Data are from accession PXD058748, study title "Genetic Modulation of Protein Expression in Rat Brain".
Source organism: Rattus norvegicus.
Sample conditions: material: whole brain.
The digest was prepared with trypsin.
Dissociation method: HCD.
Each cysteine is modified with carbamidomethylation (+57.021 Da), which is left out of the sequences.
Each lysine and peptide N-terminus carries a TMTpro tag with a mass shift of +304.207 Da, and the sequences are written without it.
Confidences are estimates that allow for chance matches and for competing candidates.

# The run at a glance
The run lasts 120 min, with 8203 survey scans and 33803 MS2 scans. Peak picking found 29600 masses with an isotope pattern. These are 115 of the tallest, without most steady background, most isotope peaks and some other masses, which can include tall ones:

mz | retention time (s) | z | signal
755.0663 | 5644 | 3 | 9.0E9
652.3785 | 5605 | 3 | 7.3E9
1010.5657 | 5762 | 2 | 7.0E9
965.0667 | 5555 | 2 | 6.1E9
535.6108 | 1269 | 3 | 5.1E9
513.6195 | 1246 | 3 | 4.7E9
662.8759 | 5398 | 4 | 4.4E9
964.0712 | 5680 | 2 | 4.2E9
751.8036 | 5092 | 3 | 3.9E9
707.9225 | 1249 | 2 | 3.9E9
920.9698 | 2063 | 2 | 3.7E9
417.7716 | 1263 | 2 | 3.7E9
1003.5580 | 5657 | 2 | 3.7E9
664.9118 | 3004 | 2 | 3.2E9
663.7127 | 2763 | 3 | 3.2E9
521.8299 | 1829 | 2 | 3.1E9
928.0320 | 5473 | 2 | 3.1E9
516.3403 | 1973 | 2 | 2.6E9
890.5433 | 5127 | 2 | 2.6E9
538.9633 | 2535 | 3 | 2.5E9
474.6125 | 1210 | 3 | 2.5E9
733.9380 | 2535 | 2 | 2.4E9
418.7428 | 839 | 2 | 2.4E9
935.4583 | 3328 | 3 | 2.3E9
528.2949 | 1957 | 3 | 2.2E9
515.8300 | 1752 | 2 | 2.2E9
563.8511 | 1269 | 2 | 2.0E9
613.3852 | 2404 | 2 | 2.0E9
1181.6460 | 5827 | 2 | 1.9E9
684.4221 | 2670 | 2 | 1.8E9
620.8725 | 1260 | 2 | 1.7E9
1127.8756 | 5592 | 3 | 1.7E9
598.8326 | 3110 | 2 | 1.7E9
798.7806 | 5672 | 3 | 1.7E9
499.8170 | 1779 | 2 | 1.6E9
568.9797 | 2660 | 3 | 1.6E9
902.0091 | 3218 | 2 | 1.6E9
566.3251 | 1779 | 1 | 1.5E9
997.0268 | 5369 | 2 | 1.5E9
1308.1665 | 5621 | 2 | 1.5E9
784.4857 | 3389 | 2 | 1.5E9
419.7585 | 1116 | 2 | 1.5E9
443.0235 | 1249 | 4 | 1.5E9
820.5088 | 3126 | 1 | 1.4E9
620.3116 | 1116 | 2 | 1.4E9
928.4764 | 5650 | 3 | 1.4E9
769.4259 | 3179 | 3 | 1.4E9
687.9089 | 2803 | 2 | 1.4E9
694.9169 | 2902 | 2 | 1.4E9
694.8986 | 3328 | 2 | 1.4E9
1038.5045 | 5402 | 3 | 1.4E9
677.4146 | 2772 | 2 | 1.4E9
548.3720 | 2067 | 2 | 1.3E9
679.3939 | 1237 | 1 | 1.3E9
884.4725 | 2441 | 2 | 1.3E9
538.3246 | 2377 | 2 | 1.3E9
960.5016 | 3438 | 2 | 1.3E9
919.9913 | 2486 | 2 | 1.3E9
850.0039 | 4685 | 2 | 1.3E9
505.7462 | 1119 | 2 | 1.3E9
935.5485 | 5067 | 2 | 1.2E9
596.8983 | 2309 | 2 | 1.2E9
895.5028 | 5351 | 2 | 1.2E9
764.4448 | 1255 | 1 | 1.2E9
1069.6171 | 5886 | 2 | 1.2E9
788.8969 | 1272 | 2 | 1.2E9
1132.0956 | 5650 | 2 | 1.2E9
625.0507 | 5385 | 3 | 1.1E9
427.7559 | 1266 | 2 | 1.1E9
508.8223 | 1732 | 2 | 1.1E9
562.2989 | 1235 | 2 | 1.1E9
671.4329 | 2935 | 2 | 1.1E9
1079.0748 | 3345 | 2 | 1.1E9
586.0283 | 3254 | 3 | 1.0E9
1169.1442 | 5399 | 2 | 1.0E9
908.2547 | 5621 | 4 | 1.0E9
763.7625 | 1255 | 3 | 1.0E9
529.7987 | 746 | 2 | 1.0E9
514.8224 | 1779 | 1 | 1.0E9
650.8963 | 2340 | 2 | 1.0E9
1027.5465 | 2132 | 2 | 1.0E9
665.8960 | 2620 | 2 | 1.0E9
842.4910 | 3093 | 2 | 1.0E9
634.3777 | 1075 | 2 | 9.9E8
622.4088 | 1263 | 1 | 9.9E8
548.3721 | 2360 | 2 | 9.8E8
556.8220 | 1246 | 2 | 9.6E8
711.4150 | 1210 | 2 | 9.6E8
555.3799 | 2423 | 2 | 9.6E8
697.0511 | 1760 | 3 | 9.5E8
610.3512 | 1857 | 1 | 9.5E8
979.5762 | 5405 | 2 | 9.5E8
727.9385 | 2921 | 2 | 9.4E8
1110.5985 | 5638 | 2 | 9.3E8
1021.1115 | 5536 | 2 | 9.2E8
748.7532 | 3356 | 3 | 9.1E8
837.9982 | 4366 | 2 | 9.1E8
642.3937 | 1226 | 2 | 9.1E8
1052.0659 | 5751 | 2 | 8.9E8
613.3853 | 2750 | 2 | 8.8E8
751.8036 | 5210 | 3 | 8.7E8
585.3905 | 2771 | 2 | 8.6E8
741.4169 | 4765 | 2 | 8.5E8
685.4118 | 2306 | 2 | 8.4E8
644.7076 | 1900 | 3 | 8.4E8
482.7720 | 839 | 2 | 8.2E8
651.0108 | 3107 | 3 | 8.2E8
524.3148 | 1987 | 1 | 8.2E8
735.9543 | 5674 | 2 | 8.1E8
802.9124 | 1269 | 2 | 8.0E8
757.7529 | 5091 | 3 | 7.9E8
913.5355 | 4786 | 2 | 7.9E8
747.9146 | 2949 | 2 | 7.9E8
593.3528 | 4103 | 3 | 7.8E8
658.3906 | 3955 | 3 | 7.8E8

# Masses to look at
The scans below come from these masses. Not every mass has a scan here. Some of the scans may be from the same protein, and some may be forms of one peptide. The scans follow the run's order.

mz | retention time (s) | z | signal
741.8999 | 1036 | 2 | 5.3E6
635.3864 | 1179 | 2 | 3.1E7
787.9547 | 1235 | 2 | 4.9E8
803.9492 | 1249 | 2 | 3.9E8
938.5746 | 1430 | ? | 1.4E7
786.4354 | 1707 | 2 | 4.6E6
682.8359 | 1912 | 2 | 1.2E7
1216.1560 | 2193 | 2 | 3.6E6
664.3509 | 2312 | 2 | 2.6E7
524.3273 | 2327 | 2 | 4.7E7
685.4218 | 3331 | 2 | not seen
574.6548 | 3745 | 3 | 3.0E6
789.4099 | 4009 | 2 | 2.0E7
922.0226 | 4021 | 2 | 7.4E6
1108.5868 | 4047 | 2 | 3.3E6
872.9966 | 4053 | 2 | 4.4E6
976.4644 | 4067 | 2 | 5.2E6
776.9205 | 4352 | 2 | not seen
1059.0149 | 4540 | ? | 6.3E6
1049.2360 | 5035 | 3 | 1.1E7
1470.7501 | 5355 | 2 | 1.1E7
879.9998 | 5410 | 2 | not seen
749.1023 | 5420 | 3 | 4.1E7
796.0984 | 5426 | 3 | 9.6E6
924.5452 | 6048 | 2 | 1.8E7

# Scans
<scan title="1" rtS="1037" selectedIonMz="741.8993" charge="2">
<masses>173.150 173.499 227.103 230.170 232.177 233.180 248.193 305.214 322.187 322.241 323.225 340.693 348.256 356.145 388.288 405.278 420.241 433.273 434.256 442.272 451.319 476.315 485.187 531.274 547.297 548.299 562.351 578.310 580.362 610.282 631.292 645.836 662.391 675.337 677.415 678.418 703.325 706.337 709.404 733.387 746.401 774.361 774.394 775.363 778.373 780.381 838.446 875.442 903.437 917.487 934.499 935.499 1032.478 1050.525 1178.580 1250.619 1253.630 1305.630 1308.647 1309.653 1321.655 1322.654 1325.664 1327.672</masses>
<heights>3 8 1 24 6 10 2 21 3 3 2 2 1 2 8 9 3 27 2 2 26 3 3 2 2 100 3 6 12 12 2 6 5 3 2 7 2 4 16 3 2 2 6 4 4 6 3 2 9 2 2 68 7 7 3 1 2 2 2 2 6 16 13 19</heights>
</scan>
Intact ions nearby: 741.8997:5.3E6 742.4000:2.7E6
Assigned peaks: 227.103 = PE internal | 305.214 = cleaved tag | 356.145 = PEE internal | 405.278 = a1 | 433.273 = b1 | 451.319 = y1 | 485.187 = PEEE internal | 531.274 = b2-NH3 | 548.299 = b2 | 562.351 = y2-H2O | 580.362 = y2 | 709.404 = y3 | 733.387 = prec-NH3²⁺ | 746.401 = a4 | 774.394 = b4 | 838.446 = y4 | 875.442 = a5 | 903.437 = b5 | 917.487 = y5-H2O | 935.499 = y5 | 1032.478 = b6 | 1050.525 = y6
Best match: QDPEEEK (near certain, 99%)

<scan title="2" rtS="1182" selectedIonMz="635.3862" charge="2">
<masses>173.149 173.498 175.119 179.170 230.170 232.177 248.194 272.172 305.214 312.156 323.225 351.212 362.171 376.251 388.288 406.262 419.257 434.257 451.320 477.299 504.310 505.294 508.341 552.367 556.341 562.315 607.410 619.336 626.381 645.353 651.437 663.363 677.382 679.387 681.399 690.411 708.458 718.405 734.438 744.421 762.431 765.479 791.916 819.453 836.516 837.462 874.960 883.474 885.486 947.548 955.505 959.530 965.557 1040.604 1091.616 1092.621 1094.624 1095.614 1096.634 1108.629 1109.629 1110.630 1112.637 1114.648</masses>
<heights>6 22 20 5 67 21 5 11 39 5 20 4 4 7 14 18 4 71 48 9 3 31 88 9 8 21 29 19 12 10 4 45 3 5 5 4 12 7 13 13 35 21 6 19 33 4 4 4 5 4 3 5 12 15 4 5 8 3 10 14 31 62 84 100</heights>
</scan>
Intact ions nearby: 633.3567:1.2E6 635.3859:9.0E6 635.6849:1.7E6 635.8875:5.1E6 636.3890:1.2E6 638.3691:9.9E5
Assigned peaks: 305.214 = cleaved tag | 406.262 = a1 | 434.257 = b1 | 451.320 = y1 | 477.299 = a2 | 505.294 = b2 | 508.341 = y2 | 562.315 = b3 | 607.410 = y3 | 626.381 = prec-H2O²⁺ | 645.353 = b4-H2O | 663.363 = b4 | 708.458 = y4 | 734.438 = a5 | 744.421 = b5-H2O | 762.431 = b5 | 765.479 = y5 | 819.453 = b6 | 836.516 = y6
Best match: EAGTVGK (near certain, 99%)

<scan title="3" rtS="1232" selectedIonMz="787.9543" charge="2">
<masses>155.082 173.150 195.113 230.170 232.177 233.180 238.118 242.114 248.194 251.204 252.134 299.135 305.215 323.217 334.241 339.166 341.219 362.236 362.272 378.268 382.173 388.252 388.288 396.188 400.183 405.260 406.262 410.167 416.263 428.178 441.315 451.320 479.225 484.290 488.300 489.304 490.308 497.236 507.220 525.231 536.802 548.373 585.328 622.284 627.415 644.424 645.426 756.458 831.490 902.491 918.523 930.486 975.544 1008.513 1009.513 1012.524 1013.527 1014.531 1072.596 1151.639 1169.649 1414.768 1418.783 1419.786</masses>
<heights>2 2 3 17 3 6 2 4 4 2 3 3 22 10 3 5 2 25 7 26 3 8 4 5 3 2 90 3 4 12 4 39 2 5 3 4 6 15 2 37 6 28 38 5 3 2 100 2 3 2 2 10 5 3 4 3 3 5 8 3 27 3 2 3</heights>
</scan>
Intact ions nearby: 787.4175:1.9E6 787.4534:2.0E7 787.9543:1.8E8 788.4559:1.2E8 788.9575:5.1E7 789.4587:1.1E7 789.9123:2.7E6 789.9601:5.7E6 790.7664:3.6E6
Assigned peaks: 155.082 = PG internal | 195.113 = PP internal | 242.114 = PGS internal | 252.134 = PPG internal | 299.135 = PGSG internal | 305.215 = cleaved tag | 339.166 = PPGS internal | 378.268 = a1 | 396.188 = PPGSG internal | 406.262 = b1 | 428.178 = PGSGE internal | 451.320 = y1 | 525.231 = PPGSGE internal | 536.802 = y8²⁺ | 548.373 = y2 | 585.328 = y9²⁺ | 627.415 = y3-H2O | 645.426 = y3 | 756.458 = y4-H2O | 831.490 = y5 | 902.491 = a7 | 918.523 = y6 | 930.486 = b7 | 975.544 = y7 | 1072.596 = y8 | 1151.639 = y9-H2O | 1169.649 = y9
Best match: TPPGSGEPPK (near certain, 99%)

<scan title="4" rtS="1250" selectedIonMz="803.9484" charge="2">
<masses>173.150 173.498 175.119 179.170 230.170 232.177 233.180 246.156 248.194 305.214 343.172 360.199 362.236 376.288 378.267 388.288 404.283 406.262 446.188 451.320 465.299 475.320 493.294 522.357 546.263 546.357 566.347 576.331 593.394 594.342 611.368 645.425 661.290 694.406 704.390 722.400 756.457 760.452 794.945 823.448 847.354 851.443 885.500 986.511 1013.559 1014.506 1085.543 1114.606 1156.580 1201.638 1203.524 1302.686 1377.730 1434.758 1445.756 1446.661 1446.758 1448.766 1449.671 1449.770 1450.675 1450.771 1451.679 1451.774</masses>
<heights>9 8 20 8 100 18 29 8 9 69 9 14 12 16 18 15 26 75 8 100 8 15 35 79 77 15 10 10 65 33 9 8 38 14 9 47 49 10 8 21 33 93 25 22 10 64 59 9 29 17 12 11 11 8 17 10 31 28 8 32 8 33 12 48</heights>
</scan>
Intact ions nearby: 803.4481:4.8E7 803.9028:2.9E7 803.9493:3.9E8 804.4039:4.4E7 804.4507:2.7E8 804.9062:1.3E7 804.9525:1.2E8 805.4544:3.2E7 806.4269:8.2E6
Assigned peaks: 305.214 = cleaved tag | 378.267 = a1 | 406.262 = b1 | 446.188 = STQE internal | 451.320 = y1 | 465.299 = a2 | 493.294 = b2 | 522.357 = y2 | 566.347 = a3 | 576.331 = b3-H2O | 593.394 = y3 | 594.342 = b3 | 694.406 = a4 | 704.390 = b4-H2O | 722.400 = b4 | 756.457 = y4 | 794.945 = prec-H2O²⁺ | 823.448 = a5 | 851.443 = b5 | 885.500 = y5 | 986.511 = a6 | 1013.559 = y6 | 1014.506 = b6 | 1085.543 = b7 | 1114.606 = y7 | 1156.580 = b8 | 1201.638 = y8
Best match: TSTQEYAAK (near certain, 99%)

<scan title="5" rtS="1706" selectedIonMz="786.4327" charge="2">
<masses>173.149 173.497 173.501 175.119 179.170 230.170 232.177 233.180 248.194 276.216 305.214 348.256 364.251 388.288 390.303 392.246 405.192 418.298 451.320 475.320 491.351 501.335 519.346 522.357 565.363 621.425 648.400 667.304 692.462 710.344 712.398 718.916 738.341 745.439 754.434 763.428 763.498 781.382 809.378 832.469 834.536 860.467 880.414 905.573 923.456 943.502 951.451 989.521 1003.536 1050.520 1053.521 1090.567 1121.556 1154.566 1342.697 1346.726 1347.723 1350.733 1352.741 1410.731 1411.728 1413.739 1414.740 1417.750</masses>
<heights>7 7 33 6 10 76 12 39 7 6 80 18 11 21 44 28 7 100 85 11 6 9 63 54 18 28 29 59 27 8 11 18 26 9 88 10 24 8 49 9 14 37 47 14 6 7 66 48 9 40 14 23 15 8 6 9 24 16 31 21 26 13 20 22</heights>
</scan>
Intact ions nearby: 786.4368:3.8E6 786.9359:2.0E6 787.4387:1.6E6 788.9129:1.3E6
Assigned peaks: 305.214 = cleaved tag | 364.251 = a1 | 392.246 = b1 | 451.320 = y1 | 522.357 = y2 | 621.425 = y3 | 667.304 = b3 | 692.462 = y4 | 710.344 = a4 | 738.341 = b4 | 763.498 = y5 | 781.382 = a5 | 809.378 = b5 | 834.536 = y6 | 880.414 = b6 | 905.573 = y7 | 923.456 = a7 | 951.451 = b7 | 1050.520 = b8 | 1121.556 = b9
Best match: SCDAAAAVAK (very likely, 90%)

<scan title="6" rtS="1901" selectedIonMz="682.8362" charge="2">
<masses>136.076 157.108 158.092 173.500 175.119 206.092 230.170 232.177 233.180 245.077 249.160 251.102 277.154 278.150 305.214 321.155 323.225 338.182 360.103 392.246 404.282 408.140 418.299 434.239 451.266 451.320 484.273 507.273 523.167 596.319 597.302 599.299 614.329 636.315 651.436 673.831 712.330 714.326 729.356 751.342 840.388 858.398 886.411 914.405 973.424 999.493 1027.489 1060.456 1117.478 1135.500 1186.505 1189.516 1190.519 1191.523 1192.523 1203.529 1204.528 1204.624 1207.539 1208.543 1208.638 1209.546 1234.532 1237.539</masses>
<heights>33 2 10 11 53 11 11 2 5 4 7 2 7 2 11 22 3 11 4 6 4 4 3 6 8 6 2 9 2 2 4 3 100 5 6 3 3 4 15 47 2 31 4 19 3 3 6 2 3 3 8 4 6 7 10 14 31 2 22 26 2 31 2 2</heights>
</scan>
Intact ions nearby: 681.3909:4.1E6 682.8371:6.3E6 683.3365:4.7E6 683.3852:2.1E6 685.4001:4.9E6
Assigned peaks: 136.076 = Y immonium | 157.108 = y1-H2O | 158.092 = y1-NH3 | 175.119 = y1 | 245.077 = DE internal | 249.160 = YL-CO internal | 277.154 = YL internal | 305.214 = cleaved tag | 321.155 = y2-NH3 | 338.182 = y2 | 360.103 = DED internal | 392.246 = b1 | 408.140 = EDY internal | 434.239 = y3-NH3 | 451.266 = y3 | 507.273 = b2 | 523.167 = DEDY internal | 596.319 = y4-H2O | 597.302 = y4-NH3 | 614.329 = y4 | 636.315 = b3 | 673.831 = prec-H2O²⁺ | 712.330 = y5-NH3 | 729.356 = y5 | 751.342 = b4 | 840.388 = y6-H2O | 858.398 = y6 | 886.411 = a5 | 914.405 = b5 | 973.424 = y7 | 999.493 = a6 | 1027.489 = b6
Best match: SDEDYLYR (near certain, 99%)

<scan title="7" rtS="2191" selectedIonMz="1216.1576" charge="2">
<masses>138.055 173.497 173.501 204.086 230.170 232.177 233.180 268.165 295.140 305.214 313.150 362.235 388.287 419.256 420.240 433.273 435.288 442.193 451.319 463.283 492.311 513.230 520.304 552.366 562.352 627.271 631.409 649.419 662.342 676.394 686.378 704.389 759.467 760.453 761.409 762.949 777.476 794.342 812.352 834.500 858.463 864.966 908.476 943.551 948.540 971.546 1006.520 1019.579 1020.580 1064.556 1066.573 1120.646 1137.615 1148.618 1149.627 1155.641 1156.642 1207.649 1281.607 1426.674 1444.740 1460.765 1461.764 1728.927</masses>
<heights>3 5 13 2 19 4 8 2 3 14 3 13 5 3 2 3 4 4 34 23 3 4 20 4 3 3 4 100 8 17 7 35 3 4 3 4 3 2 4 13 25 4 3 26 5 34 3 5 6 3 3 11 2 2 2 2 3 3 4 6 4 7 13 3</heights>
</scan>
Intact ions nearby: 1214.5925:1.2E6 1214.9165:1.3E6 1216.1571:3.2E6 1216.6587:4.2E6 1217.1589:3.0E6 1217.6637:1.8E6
Assigned peaks: 268.165 = PGL internal | 295.140 = PSQ-H2O internal | 305.214 = cleaved tag | 313.150 = PSQ internal | 362.235 = b1 | 435.288 = a2 | 442.193 = PSQE internal | 451.319 = y1 | 463.283 = b2 | 492.311 = a3 | 513.230 = PSQEA internal | 520.304 = b3 | 552.366 = y2 | 627.271 = PSQEAN internal | 631.409 = y3-H2O | 649.419 = y3 | 676.394 = a5 | 686.378 = b5-H2O | 704.389 = b5 | 759.467 = y4-H2O | 760.453 = y4-NH3 | 777.476 = y4 | 834.500 = y5 | 858.463 = b7 | 943.551 = a8 | 948.540 = y6 | 971.546 = b8 | 1019.579 = y7 | 1020.580 = y7 M+1 | 1137.615 = b10-H2O | 1148.618 = y8 | 1149.627 = y8 M+1 | 1155.641 = b10 | 1156.642 = b10 M+1 | 1207.649 = prec-NH3²⁺ | 1460.765 = y11
Best match: GTGPSPGLPSQEANGQPTK (near certain, 99%)

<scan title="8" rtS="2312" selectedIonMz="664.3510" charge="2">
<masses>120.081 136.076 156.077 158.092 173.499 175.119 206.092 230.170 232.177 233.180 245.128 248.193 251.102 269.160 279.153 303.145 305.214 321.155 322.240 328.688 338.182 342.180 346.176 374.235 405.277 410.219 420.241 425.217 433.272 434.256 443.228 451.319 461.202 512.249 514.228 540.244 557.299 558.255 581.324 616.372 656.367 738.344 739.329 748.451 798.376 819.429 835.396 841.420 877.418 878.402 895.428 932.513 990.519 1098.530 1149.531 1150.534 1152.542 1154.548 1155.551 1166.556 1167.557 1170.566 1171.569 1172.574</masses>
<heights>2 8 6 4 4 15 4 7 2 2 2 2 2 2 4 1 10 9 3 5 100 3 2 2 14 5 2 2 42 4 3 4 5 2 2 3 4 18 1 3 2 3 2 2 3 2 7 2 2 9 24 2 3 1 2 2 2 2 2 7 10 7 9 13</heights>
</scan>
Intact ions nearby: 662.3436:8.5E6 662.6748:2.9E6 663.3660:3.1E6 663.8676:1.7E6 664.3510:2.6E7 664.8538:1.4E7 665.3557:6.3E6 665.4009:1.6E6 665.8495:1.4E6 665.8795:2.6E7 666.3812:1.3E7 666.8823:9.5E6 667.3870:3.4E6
Assigned peaks: 120.081 = F immonium | 136.076 = Y immonium | 158.092 = y1-NH3 | 175.119 = y1 | 245.128 = PF internal | 305.214 = cleaved tag | 321.155 = y2-NH3 | 338.182 = y2 | 342.180 = PPF internal | 346.176 = PFT internal | 405.277 = a1 | 433.272 = b1 | 443.228 = PPFT internal | 461.202 = PFTD internal | 558.255 = PPFTD internal | 798.376 = y6 | 877.418 = y7-H2O | 878.402 = y7-NH3 | 895.428 = y7 | 990.519 = b6
Best match: QPPFTDYR (very likely, 95%)

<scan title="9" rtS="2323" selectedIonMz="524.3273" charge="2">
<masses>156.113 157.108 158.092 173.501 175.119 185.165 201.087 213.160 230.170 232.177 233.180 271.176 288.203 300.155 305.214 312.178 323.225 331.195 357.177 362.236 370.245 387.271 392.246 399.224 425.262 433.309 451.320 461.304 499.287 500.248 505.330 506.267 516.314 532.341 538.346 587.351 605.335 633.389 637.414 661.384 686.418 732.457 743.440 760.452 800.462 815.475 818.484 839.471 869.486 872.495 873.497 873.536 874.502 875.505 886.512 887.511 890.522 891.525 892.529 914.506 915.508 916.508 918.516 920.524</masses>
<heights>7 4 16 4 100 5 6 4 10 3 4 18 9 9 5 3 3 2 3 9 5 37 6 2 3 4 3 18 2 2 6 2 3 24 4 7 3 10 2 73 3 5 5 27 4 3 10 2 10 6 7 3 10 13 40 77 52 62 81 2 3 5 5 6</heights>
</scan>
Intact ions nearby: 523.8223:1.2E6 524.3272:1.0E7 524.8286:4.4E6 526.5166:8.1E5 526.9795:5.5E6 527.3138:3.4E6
Assigned peaks: 157.108 = y1-H2O | 158.092 = y1-NH3 | 175.119 = y1 | 185.165 = VL-CO internal | 201.087 = AE internal | 213.160 = VL internal | 271.176 = y2-NH3 | 288.203 = y2 | 300.155 = VAE internal | 305.214 = cleaved tag | 362.236 = b1 | 370.245 = y3-NH3 | 387.271 = y3 | 399.224 = VAEV internal | 433.309 = a2 | 461.304 = b2 | 499.287 = y4-NH3 | 516.314 = y4 | 532.341 = b3 | 587.351 = y5 | 633.389 = a4 | 661.384 = b4 | 686.418 = y6 | 732.457 = a5 | 760.452 = b5 | 873.536 = b6
Best match: GVAEVLR (near certain, 99%)

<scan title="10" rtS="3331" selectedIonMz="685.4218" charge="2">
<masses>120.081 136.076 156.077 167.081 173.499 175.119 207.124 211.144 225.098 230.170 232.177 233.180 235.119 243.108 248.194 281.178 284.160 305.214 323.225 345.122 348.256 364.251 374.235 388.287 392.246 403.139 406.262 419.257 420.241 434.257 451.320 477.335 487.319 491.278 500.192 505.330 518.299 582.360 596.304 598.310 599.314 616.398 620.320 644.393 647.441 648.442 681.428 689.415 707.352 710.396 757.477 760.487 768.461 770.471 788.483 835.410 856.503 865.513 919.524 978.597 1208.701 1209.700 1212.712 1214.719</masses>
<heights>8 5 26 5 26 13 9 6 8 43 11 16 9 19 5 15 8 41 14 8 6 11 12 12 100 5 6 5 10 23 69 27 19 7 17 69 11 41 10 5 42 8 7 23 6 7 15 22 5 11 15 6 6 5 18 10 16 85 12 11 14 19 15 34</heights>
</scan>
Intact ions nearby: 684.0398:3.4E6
Assigned peaks: 211.144 = LP internal | 284.160 = PSV internal | 305.214 = cleaved tag | 364.251 = a1 | 392.246 = b1 | 451.320 = y1 | 477.335 = a2 | 487.319 = b2-H2O | 505.330 = b2 | 582.360 = y2 | 681.428 = y3 | 689.415 = b4 | 760.487 = a5 | 768.461 = y4 | 770.471 = b5-H2O | 788.483 = b5 | 865.513 = y5 | 919.524 = b6 | 978.597 = y6
Best match: SLPSVMK (near certain, 99%)

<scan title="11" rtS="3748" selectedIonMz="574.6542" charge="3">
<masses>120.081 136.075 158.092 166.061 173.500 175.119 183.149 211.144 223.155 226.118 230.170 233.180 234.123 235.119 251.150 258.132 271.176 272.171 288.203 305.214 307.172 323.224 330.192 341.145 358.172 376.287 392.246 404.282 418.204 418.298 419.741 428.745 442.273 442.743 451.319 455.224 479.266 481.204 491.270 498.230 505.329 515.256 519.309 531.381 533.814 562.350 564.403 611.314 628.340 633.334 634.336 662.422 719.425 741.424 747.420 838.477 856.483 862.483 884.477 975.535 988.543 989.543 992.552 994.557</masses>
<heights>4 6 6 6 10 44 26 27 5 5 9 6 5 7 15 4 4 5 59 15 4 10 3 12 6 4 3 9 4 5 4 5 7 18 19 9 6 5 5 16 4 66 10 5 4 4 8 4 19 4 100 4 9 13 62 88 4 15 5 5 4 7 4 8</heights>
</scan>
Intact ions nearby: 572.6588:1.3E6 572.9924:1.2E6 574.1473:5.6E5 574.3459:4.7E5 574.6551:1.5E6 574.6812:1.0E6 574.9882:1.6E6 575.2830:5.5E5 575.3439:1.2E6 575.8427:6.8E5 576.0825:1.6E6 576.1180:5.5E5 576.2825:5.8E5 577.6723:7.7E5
Assigned peaks: 158.092 = y1-NH3 | 175.119 = y1 | 183.149 = PL-CO internal | 211.144 = PL internal | 223.155 = LH-CO internal | 226.118 = PGA internal | 235.119 = HP internal | 251.150 = LH internal | 258.132 = y5²⁺ | 305.214 = cleaved tag | 341.145 = PGAD internal | 376.287 = a1 | 404.282 = b1 | 418.204 = y4 | 419.741 = y8²⁺ | 442.743 = b5²⁺ | 479.266 = y9-H2O²⁺ | 481.204 = DDLH internal | 491.270 = b6²⁺ | 498.230 = y5-NH3 | 515.256 = y5 | 519.309 = b2 | 611.314 = y6-NH3 | 628.340 = y6 | 634.336 = b3 | 719.425 = a4 | 741.424 = y7 | 747.420 = b4 | 838.477 = y8 | 856.483 = a5 | 884.477 = b5 | 975.535 = y9
Best match: VDDLHPLLPGADR (near certain, 99%)

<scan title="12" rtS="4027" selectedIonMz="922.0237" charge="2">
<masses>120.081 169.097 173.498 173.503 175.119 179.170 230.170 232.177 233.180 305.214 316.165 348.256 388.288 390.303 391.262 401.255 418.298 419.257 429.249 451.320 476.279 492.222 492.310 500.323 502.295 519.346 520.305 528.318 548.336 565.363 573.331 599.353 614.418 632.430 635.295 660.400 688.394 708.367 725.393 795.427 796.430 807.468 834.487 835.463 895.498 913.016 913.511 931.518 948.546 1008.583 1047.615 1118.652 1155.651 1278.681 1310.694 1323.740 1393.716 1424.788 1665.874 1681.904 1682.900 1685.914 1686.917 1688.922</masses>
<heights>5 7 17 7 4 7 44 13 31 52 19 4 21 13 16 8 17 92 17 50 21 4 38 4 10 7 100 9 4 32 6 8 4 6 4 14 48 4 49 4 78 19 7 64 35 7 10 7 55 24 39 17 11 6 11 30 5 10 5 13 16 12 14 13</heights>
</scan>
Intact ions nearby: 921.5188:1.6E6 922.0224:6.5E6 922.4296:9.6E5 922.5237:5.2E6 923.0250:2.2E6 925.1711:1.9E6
Assigned peaks: 120.081 = F immonium | 169.097 = PA internal | 305.214 = cleaved tag | 316.165 = PAF internal | 391.262 = a1 | 419.257 = b1 | 429.249 = PAFL internal | 451.320 = y1 | 492.310 = a2 | 502.295 = b2-H2O | 520.305 = b2 | 528.318 = PAFLV internal | 548.336 = y2-NH3 | 565.363 = y2 | 599.353 = b3-H2O | 660.400 = a4 | 688.394 = b4 | 708.367 = y3-NH3 | 725.393 = y3 | 796.430 = y4 | 807.468 = a5 | 835.463 = b5 | 895.498 = y5 | 913.016 = prec-H2O²⁺ | 913.511 = prec-NH3²⁺ | 931.518 = b6-NH3 | 948.546 = b6 | 1008.583 = y6 | 1047.615 = b7 | 1118.652 = b8 | 1155.651 = y7 | 1278.681 = b9 | 1323.740 = y9 | 1424.788 = y10
Best match: NTPAFLVACNK (near certain, 99%)

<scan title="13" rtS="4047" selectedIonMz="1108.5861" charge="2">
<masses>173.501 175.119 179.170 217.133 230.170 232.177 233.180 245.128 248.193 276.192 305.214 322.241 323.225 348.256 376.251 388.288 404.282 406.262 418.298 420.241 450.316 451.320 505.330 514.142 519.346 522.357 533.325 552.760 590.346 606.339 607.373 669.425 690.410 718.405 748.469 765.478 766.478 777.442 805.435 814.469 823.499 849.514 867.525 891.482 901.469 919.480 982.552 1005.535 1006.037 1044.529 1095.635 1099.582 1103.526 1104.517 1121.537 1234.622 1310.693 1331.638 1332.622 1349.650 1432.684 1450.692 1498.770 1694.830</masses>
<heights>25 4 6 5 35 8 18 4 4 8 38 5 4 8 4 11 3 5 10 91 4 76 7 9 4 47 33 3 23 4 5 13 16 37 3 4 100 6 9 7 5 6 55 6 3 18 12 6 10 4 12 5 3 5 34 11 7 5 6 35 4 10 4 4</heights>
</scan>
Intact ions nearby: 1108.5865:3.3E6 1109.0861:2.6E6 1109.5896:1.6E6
Assigned peaks: 217.133 = PF-CO internal | 245.128 = PF internal | 305.214 = cleaved tag | 420.241 = b1 | 451.320 = y1 | 505.330 = a2 | 522.357 = y2 | 533.325 = b2 | 590.346 = b3 | 669.425 = y3 | 690.410 = a4 | 718.405 = b4 | 748.469 = y4-H2O | 766.478 = y4 | 777.442 = a5 | 805.435 = b5 | 849.514 = y5-H2O | 867.525 = y5 | 891.482 = a6 | 901.469 = b6-H2O | 919.480 = b6 | 982.552 = y6 | 1095.635 = y7 | 1099.582 = prec-H2O²⁺ | 1103.526 = b8-H2O | 1104.517 = b8-NH3 | 1121.537 = b8 | 1234.622 = b9 | 1331.638 = b10-H2O | 1332.622 = b10-NH3 | 1349.650 = b10 | 1432.684 = b11-H2O | 1450.692 = b11 | 1498.770 = y11 | 1694.830 = b13
Best match: DLGQSNSDLDTPFAK (near certain, 99%)

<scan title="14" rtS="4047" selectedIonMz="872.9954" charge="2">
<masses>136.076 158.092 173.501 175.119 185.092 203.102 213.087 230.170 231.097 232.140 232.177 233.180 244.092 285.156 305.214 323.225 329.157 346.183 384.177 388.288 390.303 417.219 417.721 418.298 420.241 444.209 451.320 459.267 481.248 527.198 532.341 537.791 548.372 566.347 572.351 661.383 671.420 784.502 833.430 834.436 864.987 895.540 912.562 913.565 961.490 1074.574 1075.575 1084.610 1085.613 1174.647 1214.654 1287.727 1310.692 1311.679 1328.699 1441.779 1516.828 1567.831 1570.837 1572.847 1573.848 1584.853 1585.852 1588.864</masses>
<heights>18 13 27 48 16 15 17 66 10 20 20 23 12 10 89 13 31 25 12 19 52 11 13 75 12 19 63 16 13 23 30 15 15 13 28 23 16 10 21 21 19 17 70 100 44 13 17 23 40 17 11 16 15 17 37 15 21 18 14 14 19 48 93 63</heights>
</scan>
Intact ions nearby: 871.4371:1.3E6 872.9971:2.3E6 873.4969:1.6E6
Assigned peaks: 158.092 = y1-NH3 | 175.119 = y1 | 232.140 = y2 | 285.156 = ING internal | 305.214 = cleaved tag | 329.157 = y3-NH3 | 346.183 = y3 | 390.303 = a1 | 418.298 = b1 | 459.267 = y4 | 532.341 = b2 | 572.351 = y5 | 661.383 = b3 | 671.420 = y6 | 784.502 = y7 | 833.430 = b5 | 834.436 = b5 M+1 | 895.540 = y8-NH3 | 912.562 = y8 | 961.490 = b6 | 1074.574 = b7 | 1075.575 = b7 M+1 | 1084.610 = y10
Best match: LNEGDQIVLINGR (near certain, 99%)

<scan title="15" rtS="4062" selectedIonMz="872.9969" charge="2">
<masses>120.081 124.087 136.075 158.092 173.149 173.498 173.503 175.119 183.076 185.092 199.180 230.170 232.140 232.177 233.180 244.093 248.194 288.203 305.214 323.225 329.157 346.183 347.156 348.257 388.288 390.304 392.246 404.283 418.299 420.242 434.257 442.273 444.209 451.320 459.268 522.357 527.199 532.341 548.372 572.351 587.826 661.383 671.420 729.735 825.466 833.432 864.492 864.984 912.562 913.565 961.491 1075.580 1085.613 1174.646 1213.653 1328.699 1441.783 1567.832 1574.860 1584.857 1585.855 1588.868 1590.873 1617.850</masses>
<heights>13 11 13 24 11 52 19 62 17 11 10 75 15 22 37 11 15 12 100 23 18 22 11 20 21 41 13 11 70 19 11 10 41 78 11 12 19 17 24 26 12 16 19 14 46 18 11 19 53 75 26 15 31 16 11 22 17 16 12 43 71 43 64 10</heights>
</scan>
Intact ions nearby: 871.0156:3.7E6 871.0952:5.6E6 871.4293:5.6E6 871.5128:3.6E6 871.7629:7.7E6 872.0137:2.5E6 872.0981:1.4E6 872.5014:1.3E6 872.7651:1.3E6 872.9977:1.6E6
The same precursor as scan 14 and at about the same time. Shared peaks include that scan's b6, y1, y2, y3, y4, y5, y6 and y8.
Assigned peaks: 158.092 = y1-NH3 | 175.119 = y1 | 232.140 = y2 | 305.214 = cleaved tag | 329.157 = y3-NH3 | 346.183 = y3 | 390.304 = a1 | 418.299 = b1 | 459.268 = y4 | 532.341 = b2 | 572.351 = y5 | 661.383 = b3 | 671.420 = y6 | 833.432 = b5 | 864.492 = prec-NH3²⁺ | 912.562 = y8 | 961.491 = b6 | 1213.653 = y11
Best match: LNEGDQIVLINGR (near certain, 99%)

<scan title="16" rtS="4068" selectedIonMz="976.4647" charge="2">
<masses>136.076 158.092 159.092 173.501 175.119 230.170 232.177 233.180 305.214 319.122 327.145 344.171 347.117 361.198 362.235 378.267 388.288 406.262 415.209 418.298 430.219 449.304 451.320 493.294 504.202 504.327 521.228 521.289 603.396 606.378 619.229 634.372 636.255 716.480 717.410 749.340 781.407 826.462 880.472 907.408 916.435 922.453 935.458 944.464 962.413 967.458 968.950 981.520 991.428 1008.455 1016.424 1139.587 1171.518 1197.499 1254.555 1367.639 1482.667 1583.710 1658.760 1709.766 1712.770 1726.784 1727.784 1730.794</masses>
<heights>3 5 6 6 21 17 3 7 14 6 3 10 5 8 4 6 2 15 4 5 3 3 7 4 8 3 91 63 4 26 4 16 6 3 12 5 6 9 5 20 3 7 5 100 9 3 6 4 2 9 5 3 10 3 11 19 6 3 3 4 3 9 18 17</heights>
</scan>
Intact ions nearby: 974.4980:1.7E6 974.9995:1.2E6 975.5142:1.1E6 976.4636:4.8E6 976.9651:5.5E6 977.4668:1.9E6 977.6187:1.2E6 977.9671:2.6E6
Assigned peaks: 136.076 = Y immonium | 158.092 = y1-NH3 | 159.092 = W immonium | 175.119 = y1 | 305.214 = cleaved tag | 319.122 = CW-CO internal | 344.171 = y2-NH3 | 347.117 = CW internal | 361.198 = y2 | 378.267 = a1 | 406.262 = b1 | 493.294 = a2 | 504.202 = y3-NH3 | 521.228 = y3 | 521.289 = b2 | 606.378 = a3 | 619.229 = y4-NH3 | 634.372 = b3 | 636.255 = y4 | 717.410 = b4-CH4SO | 749.340 = y5 | 781.407 = b4 | 880.472 = b5-CH4SO | 907.408 = y7 | 944.464 = b5 | 967.458 = prec-H2O²⁺ | 981.520 = b6-CH4SO | 991.428 = y8-NH3 | 1008.455 = y8 | 1139.587 = b8-CH4SO | 1171.518 = y9 | 1254.555 = y10-CH4SO | 1367.639 = y11-CH4SO | 1482.667 = y12-CH4SO
Best match: TDIM[+15.9949]YTGTLDCWR (near certain, 99%)

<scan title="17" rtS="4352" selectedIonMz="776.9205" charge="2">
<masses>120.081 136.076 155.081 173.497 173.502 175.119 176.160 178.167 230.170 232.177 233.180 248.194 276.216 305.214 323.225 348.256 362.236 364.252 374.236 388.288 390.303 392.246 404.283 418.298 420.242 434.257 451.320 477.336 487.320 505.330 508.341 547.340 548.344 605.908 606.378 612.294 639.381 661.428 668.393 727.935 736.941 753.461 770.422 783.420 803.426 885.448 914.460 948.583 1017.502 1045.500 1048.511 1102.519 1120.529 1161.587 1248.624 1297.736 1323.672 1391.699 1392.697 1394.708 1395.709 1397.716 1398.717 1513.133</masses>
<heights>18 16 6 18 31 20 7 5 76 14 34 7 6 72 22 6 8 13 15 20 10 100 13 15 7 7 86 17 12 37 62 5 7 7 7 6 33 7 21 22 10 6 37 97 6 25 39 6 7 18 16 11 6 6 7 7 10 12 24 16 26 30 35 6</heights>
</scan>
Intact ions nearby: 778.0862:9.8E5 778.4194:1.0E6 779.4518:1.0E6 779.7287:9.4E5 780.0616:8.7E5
Assigned peaks: 136.076 = Y immonium | 305.214 = cleaved tag | 364.252 = a1 | 392.246 = b1 | 451.320 = y1 | 477.336 = a2 | 487.320 = b2-H2O | 505.330 = b2 | 508.341 = y2 | 639.381 = y3 | 668.393 = b3 | 770.422 = y4 | 783.420 = b4 | 885.448 = y5 | 914.460 = b5 | 1017.502 = a6 | 1045.500 = b6 | 1048.511 = y6 | 1102.519 = b7 | 1161.587 = y7
Best match: SIYDMMGK (near certain, 99%)

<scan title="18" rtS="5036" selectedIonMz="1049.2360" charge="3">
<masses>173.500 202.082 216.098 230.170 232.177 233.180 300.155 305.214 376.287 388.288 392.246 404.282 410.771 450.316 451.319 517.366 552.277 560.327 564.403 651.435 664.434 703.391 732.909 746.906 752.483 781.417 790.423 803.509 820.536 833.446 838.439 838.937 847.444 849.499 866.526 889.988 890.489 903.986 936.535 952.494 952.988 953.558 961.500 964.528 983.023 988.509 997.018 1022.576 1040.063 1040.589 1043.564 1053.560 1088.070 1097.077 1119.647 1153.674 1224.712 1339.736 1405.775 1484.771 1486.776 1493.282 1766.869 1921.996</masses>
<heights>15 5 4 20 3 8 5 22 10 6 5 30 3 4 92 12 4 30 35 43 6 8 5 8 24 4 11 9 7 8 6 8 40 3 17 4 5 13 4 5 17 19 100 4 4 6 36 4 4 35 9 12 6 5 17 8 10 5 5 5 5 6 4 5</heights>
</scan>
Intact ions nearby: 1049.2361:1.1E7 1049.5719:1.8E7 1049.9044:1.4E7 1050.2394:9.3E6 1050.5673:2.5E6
Assigned peaks: 202.082 = NS internal | 216.098 = TN internal | 300.155 = LDA internal | 305.214 = cleaved tag | 376.287 = a1 | 404.282 = b1 | 410.771 = b4²⁺ | 451.319 = y1 | 517.366 = b2 | 560.327 = b7²⁺ | 564.403 = y2 | 651.435 = y3 | 664.434 = b3 | 703.391 = b10²⁺ | 746.906 = b11²⁺ | 752.483 = y4 | 781.417 = b12-H2O²⁺ | 790.423 = b12²⁺ | 803.509 = b4-NH3 | 820.536 = b4 | 838.439 = b13-H2O²⁺ | 838.937 = b13-NH3²⁺ | 847.444 = b13²⁺ | 849.499 = y5-NH3 | 866.526 = y5 | 903.986 = b14²⁺ | 936.535 = y6-NH3 | 952.494 = b15-H2O²⁺ | 952.988 = b15-NH3²⁺ | 953.558 = y6 | 961.500 = b15²⁺ | 988.509 = b16-NH3²⁺ | 997.018 = b16²⁺ | 1022.576 = y7-H2O | 1040.589 = y7 | 1043.564 = prec-NH3³⁺ | 1053.560 = b17²⁺ | 1088.070 = b18-H2O²⁺ | 1097.077 = b18²⁺ | 1119.647 = b7 | 1153.674 = y8 | 1224.712 = y9 | 1339.736 = y10 | 1405.775 = b10 | 1921.996 = b15
Best match: VLFRPSDATNSSNLDALSSNTSLK (near certain, 99%)

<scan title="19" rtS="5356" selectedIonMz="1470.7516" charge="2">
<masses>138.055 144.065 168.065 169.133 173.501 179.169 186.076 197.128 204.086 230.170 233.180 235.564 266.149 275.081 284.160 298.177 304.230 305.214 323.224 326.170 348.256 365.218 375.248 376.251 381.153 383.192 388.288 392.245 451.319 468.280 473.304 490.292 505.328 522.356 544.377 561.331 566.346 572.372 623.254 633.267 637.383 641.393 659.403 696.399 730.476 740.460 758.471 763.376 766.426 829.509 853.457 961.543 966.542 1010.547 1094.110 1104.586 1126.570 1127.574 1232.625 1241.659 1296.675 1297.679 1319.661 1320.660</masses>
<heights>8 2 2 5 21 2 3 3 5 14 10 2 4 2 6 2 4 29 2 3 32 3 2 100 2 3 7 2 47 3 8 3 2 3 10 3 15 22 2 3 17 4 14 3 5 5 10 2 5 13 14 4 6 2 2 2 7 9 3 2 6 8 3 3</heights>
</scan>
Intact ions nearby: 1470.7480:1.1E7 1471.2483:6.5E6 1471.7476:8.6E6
Assigned peaks: 169.133 = PV-CO internal | 197.128 = PV internal | 266.149 = PVS-H2O internal | 275.081 = CGG internal | 284.160 = PVS internal | 298.177 = SPL internal | 305.214 = cleaved tag | 326.170 = PLD internal | 348.256 = a1 | 376.251 = b1 | 383.192 = PLDG internal | 451.319 = y1 | 473.304 = b2 | 544.377 = a3 | 566.346 = y2 | 572.372 = b3 | 637.383 = y3 | 641.393 = b4-H2O | 659.403 = b4 | 730.476 = a5 | 740.460 = b5-H2O | 758.471 = b5 | 766.426 = y4 | 829.509 = b6 | 853.457 = y5 | 966.542 = y6 | 1126.570 = y7 | 1127.574 = y7 M+1 | 1232.625 = b10 | 1296.675 = y9 | 1297.679 = y9 M+1 | 1319.661 = b11 | 1320.660 = b11 M+1
Best match: APVSVACGGESPLDGICLSEADK (near certain, 99%)

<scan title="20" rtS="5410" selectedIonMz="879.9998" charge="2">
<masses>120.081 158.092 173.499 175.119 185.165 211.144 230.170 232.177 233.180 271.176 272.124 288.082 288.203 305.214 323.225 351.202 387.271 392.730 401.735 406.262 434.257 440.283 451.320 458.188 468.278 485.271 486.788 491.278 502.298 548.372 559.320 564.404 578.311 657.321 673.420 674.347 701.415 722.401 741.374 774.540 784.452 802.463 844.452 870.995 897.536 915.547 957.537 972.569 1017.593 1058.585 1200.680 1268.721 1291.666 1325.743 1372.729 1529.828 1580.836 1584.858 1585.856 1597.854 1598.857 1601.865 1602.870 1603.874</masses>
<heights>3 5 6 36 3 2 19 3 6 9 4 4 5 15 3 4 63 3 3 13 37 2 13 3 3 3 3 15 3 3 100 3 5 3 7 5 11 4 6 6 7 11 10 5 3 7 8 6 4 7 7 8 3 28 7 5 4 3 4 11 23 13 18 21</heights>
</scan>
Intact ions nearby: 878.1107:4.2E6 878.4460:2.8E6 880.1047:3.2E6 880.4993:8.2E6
Assigned peaks: 158.092 = y1-NH3 | 175.119 = y1 | 211.144 = PL internal | 271.176 = y2-NH3 | 272.124 = GDV internal | 288.082 = DGD internal | 288.203 = y2 | 305.214 = cleaved tag | 387.271 = y3 | 406.262 = a1 | 434.257 = b1 | 485.271 = y4-NH3 | 491.278 = b2 | 502.298 = y4 | 559.320 = y5 | 657.321 = y6-NH3 | 673.420 = a4 | 674.347 = y6 | 701.415 = b4 | 784.452 = b5-H2O | 802.463 = b5 | 844.452 = y8 | 870.995 = prec-H2O²⁺ | 897.536 = b6-H2O | 915.547 = b6 | 957.537 = y9 | 972.569 = b7 | 1058.585 = y10 | 1200.680 = b9 | 1268.721 = y12 | 1325.743 = y13 | 1372.729 = b11
Best match: EGPLTLGLDGDVLR (near certain, 99%)

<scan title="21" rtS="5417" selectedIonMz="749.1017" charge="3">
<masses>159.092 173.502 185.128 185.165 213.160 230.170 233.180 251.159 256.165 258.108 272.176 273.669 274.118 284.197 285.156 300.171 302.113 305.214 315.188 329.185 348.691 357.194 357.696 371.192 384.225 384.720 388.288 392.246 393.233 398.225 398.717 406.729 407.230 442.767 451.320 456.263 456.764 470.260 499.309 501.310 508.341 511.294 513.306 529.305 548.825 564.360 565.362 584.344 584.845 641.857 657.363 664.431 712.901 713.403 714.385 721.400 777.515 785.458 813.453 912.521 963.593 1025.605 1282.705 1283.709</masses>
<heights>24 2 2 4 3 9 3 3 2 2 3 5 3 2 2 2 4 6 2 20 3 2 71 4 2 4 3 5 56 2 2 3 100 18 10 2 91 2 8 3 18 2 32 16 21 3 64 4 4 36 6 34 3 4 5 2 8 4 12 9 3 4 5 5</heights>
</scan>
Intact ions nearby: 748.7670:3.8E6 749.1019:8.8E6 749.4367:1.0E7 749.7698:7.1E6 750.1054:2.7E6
Assigned peaks: 159.092 = W immonium | 185.128 = IA internal | 185.165 = VI-CO internal | 213.160 = VI internal | 256.165 = GVV internal | 258.108 = AAD internal | 272.176 = WL-CO internal | 274.118 = DW-CO internal | 284.197 = VIA internal | 285.156 = QGV internal | 300.171 = WL internal | 302.113 = DW internal | 305.214 = cleaved tag | 329.185 = b3²⁺ | 348.691 = b4-H2O²⁺ | 357.696 = b4²⁺ | 371.192 = IAAD internal | 384.225 = QGVV internal | 392.246 = b1 | 398.225 = b5-H2O²⁺ | 398.717 = b5-NH3²⁺ | 407.230 = b5²⁺ | 451.320 = y1 | 456.263 = WLVG internal | 456.764 = b6²⁺ | 501.310 = a2 | 508.341 = y2 | 511.294 = b2-H2O | 513.306 = b7²⁺ | 529.305 = b2 | 548.825 = b8²⁺ | 565.362 = y3 | 584.344 = b9²⁺ | 584.845 = b9²⁺ M+1 | 641.857 = b10²⁺ | 657.363 = b3 | 664.431 = y4 | 714.385 = b4 | 777.515 = y5 | 785.458 = a5 | 813.453 = b5 | 912.521 = b6 | 963.593 = y6 | 1025.605 = b7 | 1282.705 = b10 | 1283.709 = b10 M+1
Best match: SHQGVVIAADWLVGGK (near certain, 99%)

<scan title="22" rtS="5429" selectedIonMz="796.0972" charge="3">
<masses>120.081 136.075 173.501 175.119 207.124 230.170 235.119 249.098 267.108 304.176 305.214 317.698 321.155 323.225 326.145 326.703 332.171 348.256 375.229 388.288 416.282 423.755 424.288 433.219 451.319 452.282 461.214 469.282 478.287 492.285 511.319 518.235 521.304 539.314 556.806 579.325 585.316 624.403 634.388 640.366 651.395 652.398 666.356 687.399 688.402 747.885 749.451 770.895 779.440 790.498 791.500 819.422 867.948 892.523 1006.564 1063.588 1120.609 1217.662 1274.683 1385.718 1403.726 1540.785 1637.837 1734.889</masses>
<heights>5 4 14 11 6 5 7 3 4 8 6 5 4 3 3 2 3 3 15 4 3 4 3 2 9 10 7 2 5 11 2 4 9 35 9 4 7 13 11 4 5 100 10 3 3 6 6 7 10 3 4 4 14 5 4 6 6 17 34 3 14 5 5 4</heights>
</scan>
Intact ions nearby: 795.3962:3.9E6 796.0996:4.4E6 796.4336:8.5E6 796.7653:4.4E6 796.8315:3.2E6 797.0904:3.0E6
Assigned peaks: 120.081 = F immonium | 136.075 = Y immonium | 175.119 = y1 | 207.124 = PH-CO internal | 235.119 = PH internal | 249.098 = HE-H2O internal | 267.108 = HE internal | 305.214 = cleaved tag | 321.155 = y2-NH3 | 326.145 = PGGN internal | 332.171 = PPH internal | 424.288 = a1 | 452.282 = b1 | 461.214 = PPHE internal | 492.285 = b6²⁺ | 511.319 = a2 | 518.235 = PPHEG internal | 521.304 = b2-H2O | 539.314 = b2 | 556.806 = b7²⁺ | 579.325 = y5 | 585.316 = b8²⁺ | 624.403 = a3 | 634.388 = b3-H2O | 652.398 = b3 | 666.356 = y6 | 747.885 = b12²⁺ | 749.451 = b4 | 770.895 = y15²⁺ | 779.440 = y7 | 819.422 = y16²⁺ | 867.948 = y17²⁺ | 892.523 = y8 | 1006.564 = y9 | 1063.588 = y10 | 1120.609 = y11 | 1217.662 = y12 | 1274.683 = y13 | 1385.718 = y14-H2O | 1403.726 = y14 | 1540.785 = y15 | 1637.837 = y16 | 1734.889 = y17
Best match: FSLPPHEGPGGNLLSGALYR (near certain, 99%)

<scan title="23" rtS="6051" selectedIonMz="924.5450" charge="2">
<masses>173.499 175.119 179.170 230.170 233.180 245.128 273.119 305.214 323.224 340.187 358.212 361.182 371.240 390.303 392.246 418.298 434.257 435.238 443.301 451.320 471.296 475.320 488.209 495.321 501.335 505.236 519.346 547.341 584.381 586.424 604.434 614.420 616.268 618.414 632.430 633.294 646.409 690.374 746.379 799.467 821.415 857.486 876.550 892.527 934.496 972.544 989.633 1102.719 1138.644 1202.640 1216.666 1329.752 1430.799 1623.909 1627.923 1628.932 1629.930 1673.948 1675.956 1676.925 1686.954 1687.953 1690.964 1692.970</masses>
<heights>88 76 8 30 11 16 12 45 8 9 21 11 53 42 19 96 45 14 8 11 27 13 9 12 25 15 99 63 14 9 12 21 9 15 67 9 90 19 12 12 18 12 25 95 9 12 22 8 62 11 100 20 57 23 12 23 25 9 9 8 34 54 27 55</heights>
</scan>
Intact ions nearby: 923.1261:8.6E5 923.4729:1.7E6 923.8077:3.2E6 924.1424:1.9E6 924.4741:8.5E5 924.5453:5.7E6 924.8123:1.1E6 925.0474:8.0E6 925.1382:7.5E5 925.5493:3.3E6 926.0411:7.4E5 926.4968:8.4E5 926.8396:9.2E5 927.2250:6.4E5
Assigned peaks: 175.119 = y1 | 245.128 = PF internal | 273.119 = y2-NH3 | 305.214 = cleaved tag | 358.212 = LPF internal | 361.182 = y3 | 390.303 = a1 | 418.298 = b1 | 471.296 = LPFL internal | 488.209 = y5-NH3 | 501.335 = b2-H2O | 505.236 = y5 | 519.346 = b2 | 584.381 = PFLLL internal | 604.434 = a3 | 614.420 = b3-H2O | 616.268 = y6-NH3 | 632.430 = b3 | 633.294 = y6 | 746.379 = y7 | 876.550 = b5 | 972.544 = y9 | 989.633 = b6 | 1102.719 = b7 | 1216.666 = y11 | 1329.752 = y12 | 1430.799 = y13
Best match: LTLPFLLLQGSADR (near certain, 99%)

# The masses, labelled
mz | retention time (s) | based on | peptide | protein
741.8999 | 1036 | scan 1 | QDPEEEK | Epha5
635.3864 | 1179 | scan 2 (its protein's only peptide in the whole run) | EAGTVGK | Fn3krp (rests on one peptide)
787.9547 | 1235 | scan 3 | TPPGSGEPPK | Mapt
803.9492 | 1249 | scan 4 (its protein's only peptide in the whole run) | TSTQEYAAK | Camk2g (rests on one peptide)
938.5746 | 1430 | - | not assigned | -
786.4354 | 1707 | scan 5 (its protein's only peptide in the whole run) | SCDAAAAVAK | Cacul1 (rests on one peptide)
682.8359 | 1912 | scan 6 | SDEDYLYR | Por
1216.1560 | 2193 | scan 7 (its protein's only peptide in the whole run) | GTGPSPGLPSQEANGQPTK | Rell2 (rests on one peptide)
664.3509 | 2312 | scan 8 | QPPFTDYR | Magi2
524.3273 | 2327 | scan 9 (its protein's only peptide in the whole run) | GVAEVLR | Slc44a2 (rests on one peptide)
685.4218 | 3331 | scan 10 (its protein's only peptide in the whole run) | SLPSVMK | Mpv17l2 (rests on one peptide)
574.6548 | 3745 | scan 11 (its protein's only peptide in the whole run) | VDDLHPLLPGADR | Stard13 (rests on one peptide)
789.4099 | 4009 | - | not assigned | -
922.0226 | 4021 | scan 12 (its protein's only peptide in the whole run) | NTPAFLVACNK | Signal recognition particle receptor subunit beta (Q7TP24) (rests on one peptide)
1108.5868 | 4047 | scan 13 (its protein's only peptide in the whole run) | DLGQSNSDLDTPFAK | Ppfibp1 (rests on one peptide)
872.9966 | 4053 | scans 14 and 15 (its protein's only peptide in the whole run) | LNEGDQIVLINGR | Ptpn3 (rests on one peptide)
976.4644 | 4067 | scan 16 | TDIM[+15.9949]YTGTLDCWR | Slc25a5
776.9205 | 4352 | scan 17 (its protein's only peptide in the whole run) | SIYDMMGK | Kcnip2 (rests on one peptide)
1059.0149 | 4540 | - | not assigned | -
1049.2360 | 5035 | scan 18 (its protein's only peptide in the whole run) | VLFRPSDATNSSNLDALSSNTSLK | Mmgt1 (rests on one peptide)
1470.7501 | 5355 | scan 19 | APVSVACGGESPLDGICLSEADK | Tacc1
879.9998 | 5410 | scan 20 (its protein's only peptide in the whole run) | EGPLTLGLDGDVLR | Slc45a1 (rests on one peptide)
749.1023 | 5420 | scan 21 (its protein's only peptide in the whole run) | SHQGVVIAADWLVGGK | Wdr37 (rests on one peptide)
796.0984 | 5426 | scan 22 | FSLPPHEGPGGNLLSGALYR | Dctn1
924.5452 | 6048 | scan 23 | LTLPFLLLQGSADR | Mgll